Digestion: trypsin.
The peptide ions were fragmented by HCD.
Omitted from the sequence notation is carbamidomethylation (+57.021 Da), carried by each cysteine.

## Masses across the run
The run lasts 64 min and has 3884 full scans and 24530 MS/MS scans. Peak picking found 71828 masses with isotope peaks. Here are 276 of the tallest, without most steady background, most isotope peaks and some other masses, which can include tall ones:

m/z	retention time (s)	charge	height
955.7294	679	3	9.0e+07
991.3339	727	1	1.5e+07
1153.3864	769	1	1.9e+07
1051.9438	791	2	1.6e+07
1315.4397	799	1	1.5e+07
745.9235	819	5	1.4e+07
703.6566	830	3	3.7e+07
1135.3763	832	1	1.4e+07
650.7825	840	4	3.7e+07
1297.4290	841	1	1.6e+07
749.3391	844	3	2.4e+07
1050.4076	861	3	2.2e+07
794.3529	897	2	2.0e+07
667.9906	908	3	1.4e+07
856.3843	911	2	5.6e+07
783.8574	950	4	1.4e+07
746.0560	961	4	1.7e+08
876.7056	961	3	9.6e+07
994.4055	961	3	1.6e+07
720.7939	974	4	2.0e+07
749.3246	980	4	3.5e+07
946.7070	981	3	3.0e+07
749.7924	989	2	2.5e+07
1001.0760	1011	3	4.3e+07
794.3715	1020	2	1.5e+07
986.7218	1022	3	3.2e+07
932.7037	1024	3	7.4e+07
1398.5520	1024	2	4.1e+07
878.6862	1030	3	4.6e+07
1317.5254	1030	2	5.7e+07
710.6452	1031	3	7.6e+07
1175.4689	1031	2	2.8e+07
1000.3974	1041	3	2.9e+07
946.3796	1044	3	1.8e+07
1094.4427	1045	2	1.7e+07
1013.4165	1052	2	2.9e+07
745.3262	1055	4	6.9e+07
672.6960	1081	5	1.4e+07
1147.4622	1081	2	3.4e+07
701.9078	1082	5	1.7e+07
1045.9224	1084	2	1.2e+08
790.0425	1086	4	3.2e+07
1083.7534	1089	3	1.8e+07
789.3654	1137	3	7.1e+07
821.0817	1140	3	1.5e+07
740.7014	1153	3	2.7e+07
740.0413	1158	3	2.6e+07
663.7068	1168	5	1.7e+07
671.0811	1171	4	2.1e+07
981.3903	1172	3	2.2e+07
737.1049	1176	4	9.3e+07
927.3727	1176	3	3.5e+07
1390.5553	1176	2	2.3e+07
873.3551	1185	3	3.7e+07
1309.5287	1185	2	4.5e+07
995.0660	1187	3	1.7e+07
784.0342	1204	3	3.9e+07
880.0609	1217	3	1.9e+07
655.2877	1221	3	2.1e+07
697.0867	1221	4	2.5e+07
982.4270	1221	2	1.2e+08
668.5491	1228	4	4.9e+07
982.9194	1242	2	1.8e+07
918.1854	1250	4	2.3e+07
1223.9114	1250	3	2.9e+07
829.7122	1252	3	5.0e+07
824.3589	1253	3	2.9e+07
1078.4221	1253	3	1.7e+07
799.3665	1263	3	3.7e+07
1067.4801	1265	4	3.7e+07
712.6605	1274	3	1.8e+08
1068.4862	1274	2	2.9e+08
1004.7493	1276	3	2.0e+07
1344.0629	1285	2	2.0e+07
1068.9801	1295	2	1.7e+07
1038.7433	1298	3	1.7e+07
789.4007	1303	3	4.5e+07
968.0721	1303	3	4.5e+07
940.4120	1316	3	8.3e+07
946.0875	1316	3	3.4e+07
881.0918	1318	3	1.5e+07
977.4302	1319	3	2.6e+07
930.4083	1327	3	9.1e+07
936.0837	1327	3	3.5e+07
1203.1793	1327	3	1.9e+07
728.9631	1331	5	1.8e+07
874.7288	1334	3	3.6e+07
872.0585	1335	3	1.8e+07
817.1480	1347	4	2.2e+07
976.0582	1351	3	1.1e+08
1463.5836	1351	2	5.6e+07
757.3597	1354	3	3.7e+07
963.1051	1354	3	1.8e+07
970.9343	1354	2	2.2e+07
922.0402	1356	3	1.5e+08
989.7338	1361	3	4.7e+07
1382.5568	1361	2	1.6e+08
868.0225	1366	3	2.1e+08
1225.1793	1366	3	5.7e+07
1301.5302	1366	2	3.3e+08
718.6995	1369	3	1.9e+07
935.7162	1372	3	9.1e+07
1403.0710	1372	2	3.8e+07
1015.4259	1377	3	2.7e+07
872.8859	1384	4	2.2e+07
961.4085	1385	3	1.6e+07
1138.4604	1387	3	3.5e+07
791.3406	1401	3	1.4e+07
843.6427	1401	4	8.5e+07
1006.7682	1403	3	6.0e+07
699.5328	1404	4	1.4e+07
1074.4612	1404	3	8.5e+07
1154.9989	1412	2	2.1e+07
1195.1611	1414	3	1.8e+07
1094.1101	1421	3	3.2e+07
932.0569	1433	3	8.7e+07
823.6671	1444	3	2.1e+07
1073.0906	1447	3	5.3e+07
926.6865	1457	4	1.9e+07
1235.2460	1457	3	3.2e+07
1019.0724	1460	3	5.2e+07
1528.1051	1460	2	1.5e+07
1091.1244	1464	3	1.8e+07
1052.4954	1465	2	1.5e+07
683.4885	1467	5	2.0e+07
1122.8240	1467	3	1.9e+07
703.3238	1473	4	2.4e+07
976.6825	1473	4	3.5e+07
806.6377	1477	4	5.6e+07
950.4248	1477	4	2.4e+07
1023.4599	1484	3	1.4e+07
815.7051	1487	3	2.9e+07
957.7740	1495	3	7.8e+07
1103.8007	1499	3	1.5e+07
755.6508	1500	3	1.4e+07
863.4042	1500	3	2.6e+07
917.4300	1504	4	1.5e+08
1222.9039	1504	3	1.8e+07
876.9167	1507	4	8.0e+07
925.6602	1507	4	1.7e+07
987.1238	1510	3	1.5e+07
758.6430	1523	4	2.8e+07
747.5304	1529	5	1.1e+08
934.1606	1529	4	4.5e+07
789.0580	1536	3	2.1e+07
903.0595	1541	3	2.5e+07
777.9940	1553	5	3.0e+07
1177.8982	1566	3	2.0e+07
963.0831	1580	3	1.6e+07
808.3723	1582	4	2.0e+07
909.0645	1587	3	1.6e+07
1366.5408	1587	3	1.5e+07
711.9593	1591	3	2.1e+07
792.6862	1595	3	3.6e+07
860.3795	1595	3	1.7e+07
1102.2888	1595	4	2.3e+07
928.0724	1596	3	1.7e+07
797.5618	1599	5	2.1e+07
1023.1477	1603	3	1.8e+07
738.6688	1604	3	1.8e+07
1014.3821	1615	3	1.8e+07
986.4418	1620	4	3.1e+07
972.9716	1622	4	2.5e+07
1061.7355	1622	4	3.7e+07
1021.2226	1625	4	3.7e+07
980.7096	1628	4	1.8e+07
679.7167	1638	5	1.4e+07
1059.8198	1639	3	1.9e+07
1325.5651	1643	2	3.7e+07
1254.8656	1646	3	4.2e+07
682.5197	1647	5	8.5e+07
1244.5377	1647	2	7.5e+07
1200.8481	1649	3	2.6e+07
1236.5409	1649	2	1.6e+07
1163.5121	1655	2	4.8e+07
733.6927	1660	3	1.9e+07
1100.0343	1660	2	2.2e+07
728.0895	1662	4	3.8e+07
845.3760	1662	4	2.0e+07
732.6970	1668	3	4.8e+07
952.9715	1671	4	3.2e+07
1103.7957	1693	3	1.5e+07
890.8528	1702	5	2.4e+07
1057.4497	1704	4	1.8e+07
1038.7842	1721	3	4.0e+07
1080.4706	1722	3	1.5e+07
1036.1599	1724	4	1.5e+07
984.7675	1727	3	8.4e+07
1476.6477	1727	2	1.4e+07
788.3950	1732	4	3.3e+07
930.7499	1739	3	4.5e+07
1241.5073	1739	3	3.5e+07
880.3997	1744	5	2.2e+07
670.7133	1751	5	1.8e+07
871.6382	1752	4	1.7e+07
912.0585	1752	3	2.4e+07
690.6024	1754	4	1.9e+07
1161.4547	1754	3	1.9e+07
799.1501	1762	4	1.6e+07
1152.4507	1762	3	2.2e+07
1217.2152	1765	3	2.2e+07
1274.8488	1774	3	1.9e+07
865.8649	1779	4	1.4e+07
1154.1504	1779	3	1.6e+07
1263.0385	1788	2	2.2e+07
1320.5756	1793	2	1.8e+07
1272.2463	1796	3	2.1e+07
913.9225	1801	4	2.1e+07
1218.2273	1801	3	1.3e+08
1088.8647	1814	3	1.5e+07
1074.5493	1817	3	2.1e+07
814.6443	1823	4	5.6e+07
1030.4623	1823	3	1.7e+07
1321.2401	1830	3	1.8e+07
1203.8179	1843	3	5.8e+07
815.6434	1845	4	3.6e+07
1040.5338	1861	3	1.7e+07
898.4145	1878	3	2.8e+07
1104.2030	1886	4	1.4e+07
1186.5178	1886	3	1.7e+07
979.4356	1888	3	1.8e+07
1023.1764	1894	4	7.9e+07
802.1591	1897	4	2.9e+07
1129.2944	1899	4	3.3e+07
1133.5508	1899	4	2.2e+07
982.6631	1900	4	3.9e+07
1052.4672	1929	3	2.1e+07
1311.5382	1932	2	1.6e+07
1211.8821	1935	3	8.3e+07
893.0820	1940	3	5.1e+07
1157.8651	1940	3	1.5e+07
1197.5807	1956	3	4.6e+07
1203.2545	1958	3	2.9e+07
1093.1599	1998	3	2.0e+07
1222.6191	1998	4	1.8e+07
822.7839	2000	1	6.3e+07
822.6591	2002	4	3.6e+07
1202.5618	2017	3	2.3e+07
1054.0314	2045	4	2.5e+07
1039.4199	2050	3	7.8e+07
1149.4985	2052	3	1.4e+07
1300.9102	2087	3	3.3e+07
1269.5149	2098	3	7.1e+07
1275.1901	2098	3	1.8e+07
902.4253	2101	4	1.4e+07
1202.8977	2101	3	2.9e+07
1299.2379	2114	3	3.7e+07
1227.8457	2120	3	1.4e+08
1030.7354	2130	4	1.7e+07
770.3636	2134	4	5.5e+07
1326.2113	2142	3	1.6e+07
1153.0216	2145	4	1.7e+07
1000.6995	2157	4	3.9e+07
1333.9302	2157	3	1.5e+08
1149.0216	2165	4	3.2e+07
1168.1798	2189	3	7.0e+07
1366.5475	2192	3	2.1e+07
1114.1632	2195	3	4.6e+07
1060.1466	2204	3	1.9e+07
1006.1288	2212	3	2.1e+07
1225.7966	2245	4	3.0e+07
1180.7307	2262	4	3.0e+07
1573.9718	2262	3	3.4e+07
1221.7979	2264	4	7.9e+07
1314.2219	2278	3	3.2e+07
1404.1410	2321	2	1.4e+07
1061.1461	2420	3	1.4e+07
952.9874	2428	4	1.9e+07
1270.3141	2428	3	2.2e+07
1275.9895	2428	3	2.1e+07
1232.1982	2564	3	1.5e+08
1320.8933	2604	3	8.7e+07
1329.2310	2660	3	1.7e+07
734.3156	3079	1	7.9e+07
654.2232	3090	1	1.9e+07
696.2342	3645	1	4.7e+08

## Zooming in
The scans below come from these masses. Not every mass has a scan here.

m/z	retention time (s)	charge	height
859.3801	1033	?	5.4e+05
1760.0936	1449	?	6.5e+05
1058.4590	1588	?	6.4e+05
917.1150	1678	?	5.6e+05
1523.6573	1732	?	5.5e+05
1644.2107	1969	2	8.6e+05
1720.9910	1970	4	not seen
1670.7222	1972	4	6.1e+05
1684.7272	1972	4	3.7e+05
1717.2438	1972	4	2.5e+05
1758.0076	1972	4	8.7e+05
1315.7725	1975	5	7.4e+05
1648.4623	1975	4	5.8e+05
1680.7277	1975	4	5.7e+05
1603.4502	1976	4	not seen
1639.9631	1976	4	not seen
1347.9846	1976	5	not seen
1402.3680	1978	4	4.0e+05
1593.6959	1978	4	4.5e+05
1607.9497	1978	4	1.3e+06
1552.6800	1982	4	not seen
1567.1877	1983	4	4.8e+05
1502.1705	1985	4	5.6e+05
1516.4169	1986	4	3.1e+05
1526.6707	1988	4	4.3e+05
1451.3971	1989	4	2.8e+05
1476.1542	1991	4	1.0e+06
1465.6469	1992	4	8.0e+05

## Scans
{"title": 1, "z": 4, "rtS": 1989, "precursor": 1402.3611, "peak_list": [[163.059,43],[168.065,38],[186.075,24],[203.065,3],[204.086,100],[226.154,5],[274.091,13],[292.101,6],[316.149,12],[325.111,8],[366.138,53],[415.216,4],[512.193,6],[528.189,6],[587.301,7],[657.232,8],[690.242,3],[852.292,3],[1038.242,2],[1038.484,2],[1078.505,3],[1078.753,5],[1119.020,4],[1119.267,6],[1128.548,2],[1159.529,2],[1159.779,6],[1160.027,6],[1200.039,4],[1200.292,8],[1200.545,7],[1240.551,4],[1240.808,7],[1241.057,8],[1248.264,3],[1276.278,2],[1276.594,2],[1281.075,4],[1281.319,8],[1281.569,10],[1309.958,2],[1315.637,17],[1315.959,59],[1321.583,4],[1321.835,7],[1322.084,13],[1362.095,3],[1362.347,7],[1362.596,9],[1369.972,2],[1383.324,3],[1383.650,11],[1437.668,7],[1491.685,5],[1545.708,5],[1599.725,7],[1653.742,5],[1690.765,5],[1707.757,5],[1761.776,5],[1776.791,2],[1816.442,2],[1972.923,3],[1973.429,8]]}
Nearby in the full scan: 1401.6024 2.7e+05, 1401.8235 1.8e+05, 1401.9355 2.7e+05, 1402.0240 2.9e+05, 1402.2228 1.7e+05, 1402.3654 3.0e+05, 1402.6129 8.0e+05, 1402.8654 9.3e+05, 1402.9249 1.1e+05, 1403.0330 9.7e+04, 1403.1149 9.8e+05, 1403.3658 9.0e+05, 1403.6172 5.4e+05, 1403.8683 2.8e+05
Fragment annotation: no ion series assigned
Shortlist: none found

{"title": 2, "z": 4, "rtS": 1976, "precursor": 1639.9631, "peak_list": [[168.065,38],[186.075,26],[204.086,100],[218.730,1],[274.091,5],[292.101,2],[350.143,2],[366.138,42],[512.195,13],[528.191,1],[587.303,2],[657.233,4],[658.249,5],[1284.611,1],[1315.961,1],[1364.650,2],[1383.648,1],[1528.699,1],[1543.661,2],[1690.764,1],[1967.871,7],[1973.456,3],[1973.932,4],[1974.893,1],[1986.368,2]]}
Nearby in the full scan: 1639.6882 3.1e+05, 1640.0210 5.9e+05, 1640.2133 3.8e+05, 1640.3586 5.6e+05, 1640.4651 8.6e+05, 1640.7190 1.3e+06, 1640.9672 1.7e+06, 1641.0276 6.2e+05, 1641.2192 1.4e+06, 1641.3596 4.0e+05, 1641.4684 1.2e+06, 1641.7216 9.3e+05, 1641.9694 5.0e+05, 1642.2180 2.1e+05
Fragment annotation: no ion series assigned
Shortlist: unidentified

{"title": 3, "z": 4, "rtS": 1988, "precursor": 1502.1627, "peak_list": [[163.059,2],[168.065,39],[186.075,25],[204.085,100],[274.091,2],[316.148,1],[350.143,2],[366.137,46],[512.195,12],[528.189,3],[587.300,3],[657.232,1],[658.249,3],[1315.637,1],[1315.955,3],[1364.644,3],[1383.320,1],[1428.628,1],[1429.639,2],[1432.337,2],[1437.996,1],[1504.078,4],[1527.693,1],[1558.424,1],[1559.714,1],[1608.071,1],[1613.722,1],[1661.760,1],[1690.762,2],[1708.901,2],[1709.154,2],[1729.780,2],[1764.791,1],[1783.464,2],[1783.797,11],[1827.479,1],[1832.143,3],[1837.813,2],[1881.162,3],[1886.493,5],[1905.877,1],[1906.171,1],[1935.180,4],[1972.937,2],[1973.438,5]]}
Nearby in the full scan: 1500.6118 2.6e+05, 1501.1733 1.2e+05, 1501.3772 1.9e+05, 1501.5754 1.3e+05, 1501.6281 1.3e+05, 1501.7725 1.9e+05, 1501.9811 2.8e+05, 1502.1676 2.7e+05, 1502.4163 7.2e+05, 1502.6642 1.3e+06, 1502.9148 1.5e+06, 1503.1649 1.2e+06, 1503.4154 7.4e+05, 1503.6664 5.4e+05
Fragment annotation: no ion series assigned
Shortlist: none found

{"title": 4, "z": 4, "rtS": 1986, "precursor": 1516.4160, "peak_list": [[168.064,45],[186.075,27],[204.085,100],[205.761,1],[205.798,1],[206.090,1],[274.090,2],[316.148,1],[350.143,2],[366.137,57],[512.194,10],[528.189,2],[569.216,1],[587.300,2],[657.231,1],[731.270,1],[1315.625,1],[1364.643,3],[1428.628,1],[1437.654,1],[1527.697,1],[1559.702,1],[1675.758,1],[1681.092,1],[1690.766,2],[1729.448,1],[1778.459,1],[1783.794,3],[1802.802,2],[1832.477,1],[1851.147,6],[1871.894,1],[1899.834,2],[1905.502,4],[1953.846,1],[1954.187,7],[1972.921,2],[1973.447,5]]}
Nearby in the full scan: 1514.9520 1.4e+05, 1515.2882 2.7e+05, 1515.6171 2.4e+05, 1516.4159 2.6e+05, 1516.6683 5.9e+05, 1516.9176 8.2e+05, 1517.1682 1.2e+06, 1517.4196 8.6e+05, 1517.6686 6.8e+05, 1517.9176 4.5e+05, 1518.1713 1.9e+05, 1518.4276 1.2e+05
Fragment annotation: no ion series assigned
Shortlist: unidentified

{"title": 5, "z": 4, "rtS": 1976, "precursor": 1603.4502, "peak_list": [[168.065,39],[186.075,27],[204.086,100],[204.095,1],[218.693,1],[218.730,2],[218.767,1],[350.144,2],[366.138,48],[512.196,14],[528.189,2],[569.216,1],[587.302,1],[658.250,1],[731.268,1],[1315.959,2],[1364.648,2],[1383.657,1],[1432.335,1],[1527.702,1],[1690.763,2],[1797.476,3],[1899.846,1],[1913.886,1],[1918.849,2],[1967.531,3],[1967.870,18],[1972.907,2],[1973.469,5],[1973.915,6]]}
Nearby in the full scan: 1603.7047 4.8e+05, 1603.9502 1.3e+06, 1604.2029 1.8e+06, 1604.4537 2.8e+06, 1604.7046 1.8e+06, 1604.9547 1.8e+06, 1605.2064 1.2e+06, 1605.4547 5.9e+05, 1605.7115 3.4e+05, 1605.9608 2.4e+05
Fragment annotation: no ion series assigned
Shortlist: no reliable match

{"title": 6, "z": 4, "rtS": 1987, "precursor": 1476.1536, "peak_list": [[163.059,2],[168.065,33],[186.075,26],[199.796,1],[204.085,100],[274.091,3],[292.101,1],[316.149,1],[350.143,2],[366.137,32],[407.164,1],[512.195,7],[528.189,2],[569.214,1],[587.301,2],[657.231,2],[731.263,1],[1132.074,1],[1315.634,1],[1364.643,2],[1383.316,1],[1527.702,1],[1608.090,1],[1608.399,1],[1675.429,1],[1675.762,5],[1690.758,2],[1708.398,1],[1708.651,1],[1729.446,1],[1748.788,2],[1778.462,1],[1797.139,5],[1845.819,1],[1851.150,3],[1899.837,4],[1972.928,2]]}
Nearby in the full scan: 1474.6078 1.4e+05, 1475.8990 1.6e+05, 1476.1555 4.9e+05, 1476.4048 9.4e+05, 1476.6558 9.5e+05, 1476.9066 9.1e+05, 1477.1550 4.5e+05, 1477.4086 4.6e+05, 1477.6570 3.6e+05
Fragment annotation: no ion series assigned
Shortlist: unknown

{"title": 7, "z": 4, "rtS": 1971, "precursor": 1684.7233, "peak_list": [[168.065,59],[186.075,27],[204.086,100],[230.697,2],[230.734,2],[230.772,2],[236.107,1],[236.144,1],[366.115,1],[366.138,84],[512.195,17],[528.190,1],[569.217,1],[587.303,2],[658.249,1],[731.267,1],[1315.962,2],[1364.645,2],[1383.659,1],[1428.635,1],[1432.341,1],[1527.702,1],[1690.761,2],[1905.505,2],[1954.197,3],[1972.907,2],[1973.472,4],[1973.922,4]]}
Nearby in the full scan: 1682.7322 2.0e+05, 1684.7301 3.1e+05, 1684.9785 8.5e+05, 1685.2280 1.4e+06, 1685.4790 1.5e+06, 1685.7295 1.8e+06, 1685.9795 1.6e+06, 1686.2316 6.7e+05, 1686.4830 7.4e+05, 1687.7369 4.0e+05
Fragment annotation: no ion series assigned
Shortlist: not identified

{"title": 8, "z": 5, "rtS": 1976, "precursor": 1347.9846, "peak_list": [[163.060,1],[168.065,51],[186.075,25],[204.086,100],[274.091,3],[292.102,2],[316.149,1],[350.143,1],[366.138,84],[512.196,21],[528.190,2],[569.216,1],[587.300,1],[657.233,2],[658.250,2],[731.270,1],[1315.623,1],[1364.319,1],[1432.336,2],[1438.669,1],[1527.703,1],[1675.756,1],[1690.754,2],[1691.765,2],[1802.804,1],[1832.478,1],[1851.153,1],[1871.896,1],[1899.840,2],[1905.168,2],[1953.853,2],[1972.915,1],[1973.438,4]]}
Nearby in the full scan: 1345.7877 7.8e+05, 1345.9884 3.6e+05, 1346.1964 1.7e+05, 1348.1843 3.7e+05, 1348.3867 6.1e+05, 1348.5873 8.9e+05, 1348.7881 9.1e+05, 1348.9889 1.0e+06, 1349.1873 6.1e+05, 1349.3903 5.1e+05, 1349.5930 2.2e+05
Fragment annotation: no ion series assigned
Shortlist: no confident match

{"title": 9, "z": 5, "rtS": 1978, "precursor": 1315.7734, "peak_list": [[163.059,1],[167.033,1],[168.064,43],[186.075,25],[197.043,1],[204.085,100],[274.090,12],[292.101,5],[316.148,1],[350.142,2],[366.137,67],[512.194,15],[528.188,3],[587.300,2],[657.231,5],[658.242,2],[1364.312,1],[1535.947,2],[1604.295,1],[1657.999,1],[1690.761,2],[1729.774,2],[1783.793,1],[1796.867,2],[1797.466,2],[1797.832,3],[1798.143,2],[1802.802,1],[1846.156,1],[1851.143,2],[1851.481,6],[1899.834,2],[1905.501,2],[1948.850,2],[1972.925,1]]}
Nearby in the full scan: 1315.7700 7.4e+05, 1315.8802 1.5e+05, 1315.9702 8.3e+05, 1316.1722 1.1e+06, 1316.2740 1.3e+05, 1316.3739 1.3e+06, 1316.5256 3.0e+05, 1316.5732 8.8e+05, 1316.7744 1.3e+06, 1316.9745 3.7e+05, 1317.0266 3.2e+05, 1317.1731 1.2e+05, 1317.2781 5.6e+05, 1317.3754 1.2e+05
Fragment annotation: no ion series assigned
Shortlist: no confident match

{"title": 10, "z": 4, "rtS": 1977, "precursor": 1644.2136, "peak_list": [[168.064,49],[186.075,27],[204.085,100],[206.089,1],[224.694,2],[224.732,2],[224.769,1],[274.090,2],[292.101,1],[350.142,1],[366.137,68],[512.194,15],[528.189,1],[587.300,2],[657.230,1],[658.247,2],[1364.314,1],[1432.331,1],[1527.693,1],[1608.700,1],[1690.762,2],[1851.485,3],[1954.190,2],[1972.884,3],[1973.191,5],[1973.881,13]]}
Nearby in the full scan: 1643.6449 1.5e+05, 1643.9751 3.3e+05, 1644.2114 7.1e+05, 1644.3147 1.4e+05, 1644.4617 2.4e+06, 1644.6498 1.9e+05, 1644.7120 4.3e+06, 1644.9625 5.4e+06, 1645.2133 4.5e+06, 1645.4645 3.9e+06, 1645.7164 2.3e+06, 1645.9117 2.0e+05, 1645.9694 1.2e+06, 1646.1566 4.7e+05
Fragment annotation: no ion series assigned
Shortlist: no peptide assigned

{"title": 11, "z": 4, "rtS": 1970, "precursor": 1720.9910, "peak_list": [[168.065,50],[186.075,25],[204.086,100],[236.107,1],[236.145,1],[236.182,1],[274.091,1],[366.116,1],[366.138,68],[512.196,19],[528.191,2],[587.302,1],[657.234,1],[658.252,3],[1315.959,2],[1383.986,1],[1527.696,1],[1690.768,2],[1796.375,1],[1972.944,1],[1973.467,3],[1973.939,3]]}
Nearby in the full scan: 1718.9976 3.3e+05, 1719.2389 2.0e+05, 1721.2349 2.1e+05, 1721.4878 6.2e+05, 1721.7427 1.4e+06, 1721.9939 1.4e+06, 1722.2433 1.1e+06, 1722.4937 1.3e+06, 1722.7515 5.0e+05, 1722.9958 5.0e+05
Fragment annotation: no ion series assigned
Shortlist: unknown

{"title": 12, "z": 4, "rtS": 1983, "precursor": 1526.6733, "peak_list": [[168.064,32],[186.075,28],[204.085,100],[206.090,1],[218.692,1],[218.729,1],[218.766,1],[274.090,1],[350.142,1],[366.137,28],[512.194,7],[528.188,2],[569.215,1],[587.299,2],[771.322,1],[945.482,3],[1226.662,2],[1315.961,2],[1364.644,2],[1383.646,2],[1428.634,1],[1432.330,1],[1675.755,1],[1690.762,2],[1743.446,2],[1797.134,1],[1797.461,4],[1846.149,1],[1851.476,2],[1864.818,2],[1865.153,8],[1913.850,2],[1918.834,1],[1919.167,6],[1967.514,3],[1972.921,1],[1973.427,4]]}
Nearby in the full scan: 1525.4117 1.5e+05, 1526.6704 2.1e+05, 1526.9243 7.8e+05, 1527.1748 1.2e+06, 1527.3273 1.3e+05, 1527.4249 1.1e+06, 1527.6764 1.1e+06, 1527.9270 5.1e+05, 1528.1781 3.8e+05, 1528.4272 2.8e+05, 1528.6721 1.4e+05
Fragment annotation: no ion series assigned
Shortlist: unassigned

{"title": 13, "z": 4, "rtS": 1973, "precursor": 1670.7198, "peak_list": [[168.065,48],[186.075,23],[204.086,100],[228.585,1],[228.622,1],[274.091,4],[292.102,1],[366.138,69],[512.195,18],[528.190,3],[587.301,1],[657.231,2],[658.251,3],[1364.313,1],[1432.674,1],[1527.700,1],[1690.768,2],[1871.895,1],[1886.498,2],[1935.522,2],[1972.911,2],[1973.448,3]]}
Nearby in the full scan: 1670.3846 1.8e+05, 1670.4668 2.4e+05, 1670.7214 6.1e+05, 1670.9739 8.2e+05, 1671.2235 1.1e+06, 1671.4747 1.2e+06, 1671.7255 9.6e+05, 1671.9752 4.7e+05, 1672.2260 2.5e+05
Fragment annotation: no ion series assigned
Shortlist: no reliable match

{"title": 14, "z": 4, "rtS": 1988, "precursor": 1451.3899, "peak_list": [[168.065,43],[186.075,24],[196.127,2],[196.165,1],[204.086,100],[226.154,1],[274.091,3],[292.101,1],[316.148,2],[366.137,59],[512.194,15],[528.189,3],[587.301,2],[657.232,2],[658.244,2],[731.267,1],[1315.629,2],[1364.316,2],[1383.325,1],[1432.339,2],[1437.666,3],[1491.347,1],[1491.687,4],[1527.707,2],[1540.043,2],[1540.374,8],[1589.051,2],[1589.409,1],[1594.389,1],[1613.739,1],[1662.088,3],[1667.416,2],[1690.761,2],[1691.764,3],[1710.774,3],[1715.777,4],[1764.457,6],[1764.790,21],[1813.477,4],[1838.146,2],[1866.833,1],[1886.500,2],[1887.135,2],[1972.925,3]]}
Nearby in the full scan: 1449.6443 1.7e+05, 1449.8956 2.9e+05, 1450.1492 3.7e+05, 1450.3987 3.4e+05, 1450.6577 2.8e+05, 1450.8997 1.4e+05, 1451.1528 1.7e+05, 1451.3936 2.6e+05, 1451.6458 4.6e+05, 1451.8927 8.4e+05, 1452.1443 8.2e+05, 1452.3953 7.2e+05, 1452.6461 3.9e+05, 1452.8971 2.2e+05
Fragment annotation: no ion series assigned
Shortlist: no peptide assigned

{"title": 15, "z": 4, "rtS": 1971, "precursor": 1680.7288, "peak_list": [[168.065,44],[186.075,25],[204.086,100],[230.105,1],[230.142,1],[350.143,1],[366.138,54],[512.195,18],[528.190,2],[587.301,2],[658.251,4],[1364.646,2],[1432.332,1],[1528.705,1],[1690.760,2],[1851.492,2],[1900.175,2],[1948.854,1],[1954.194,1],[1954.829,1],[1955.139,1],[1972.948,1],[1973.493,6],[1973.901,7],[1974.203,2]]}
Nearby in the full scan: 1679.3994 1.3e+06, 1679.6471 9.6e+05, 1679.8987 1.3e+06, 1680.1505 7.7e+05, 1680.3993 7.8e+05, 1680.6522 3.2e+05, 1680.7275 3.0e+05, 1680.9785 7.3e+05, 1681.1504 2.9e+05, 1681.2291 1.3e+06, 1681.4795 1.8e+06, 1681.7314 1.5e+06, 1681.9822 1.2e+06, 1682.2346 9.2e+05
Fragment annotation: no ion series assigned
Shortlist: unknown

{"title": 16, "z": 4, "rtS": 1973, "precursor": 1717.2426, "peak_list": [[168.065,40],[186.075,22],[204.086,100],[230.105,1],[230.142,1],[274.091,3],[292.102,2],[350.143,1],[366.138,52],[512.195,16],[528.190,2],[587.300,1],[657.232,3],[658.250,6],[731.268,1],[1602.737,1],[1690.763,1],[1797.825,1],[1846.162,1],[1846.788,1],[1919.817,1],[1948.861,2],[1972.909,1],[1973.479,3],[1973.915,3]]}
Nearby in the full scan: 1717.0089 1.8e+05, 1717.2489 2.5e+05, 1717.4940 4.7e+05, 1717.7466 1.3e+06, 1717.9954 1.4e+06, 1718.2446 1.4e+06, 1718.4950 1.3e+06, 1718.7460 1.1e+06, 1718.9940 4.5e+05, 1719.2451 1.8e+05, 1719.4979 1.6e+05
Fragment annotation: no ion series assigned
Shortlist: no confident match

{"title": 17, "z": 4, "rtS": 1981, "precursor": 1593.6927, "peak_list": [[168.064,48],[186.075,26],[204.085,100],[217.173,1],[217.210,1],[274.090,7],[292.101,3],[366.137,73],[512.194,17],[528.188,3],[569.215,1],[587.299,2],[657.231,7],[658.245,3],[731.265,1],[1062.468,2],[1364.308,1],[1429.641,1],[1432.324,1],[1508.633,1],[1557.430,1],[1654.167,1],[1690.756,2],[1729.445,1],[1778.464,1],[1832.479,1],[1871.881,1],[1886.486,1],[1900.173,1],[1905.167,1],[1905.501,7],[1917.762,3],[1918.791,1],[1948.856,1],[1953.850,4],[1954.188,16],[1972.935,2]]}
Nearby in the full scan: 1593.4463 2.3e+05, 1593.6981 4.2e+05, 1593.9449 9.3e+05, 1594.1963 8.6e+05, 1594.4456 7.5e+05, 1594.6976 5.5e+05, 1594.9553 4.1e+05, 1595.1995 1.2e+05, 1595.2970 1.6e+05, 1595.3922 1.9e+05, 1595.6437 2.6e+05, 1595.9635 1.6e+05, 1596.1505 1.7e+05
Fragment annotation: no ion series assigned
Shortlist: no confident match

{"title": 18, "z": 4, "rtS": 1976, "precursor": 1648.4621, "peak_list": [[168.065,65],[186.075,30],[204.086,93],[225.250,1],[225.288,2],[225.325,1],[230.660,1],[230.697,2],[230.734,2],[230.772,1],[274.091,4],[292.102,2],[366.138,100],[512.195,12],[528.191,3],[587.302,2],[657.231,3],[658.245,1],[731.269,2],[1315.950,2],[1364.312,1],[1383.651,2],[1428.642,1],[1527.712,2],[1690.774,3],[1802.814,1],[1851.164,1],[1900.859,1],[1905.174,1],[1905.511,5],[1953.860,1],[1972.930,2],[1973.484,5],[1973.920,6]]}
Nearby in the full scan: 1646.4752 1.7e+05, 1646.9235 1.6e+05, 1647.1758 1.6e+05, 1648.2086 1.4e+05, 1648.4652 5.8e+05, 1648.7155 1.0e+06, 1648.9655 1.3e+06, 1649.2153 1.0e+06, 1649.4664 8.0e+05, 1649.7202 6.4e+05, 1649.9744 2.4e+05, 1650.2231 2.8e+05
Fragment annotation: no ion series assigned
Shortlist: not identified

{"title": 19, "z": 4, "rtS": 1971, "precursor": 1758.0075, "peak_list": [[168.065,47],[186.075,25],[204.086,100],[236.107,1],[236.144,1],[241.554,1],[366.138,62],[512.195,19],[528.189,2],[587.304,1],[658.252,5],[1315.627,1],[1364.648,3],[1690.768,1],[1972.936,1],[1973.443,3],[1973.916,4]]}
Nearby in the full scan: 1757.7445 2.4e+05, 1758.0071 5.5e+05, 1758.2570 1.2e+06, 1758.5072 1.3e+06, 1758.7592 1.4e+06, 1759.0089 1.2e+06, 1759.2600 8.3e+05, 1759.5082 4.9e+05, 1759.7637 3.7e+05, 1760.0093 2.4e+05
Fragment annotation: no ion series assigned
Shortlist: no confident match

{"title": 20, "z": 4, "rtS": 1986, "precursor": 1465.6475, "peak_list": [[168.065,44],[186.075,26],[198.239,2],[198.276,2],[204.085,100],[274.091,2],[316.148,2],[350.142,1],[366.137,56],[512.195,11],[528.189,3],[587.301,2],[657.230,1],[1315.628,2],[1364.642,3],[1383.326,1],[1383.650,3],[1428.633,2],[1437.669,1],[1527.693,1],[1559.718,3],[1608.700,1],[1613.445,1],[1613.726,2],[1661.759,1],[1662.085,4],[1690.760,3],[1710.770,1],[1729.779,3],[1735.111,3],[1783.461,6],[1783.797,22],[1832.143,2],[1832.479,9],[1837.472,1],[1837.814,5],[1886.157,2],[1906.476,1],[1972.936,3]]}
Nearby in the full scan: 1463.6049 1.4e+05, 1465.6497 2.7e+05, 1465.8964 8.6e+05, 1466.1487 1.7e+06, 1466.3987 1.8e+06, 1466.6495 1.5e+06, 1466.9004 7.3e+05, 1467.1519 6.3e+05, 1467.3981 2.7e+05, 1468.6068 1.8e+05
Fragment annotation: no ion series assigned
Shortlist: not identified

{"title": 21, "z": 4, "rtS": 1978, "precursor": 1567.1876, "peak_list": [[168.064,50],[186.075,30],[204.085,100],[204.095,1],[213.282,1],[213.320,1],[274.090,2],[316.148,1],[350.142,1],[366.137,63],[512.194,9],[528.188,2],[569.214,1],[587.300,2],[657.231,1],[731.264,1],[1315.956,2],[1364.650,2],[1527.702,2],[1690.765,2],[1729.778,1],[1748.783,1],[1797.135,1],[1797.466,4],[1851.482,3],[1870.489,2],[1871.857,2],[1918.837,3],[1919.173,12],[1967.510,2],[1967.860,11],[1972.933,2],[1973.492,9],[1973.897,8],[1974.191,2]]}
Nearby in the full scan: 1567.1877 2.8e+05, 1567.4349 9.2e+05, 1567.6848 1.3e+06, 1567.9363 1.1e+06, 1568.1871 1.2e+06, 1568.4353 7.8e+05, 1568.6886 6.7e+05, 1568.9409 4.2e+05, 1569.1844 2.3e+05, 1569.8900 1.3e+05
Fragment annotation: no ion series assigned
Shortlist: no confident match

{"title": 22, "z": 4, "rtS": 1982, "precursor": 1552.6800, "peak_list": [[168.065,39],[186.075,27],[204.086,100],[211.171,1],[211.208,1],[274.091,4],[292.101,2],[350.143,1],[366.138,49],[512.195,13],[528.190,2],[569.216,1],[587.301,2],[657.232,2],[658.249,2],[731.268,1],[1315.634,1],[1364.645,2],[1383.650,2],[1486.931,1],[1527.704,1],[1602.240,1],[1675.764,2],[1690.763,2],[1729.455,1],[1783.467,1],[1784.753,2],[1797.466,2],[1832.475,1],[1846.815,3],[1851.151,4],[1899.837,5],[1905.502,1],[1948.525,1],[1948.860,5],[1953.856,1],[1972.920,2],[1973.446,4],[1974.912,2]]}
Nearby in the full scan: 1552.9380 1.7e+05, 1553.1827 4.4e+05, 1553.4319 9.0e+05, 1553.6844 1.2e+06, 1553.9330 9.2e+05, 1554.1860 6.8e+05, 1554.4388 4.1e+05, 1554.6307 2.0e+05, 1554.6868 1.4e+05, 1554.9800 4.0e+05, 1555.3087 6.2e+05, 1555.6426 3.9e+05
Fragment annotation: no ion series assigned
Shortlist: no confident match

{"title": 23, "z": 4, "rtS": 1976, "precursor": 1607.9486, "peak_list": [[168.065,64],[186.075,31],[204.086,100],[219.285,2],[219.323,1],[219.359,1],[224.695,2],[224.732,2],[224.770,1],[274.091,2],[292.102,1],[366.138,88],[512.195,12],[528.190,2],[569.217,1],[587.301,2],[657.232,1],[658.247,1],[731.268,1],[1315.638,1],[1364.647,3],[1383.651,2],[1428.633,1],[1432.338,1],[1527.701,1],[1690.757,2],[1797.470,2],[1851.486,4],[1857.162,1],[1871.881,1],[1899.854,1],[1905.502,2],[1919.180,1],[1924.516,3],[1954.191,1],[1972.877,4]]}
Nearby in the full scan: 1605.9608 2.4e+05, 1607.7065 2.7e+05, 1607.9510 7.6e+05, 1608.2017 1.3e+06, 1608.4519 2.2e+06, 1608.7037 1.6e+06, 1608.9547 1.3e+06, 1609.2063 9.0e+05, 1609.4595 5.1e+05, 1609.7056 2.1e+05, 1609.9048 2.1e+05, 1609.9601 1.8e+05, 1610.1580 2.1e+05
Fragment annotation: no ion series assigned
Shortlist: no peptide assigned

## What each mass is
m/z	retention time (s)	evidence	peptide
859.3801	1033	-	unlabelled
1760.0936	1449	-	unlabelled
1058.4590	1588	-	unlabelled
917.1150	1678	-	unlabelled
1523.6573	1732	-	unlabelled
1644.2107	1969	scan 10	unlabelled
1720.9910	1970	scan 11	unlabelled
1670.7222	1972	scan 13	unlabelled
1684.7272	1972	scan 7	unlabelled
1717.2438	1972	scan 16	unlabelled
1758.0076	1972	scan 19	unlabelled
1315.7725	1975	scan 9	unlabelled
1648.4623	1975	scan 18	unlabelled
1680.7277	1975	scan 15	unlabelled
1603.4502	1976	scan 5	unlabelled
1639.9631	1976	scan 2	unlabelled
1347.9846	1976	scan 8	unlabelled
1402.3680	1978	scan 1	unlabelled
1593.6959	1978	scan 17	unlabelled
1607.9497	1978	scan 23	unlabelled
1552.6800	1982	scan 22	unlabelled
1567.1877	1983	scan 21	unlabelled
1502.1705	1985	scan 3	unlabelled
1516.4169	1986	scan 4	unlabelled
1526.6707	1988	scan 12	unlabelled
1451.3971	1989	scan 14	unlabelled
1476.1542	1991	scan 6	unlabelled
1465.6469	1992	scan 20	unlabelled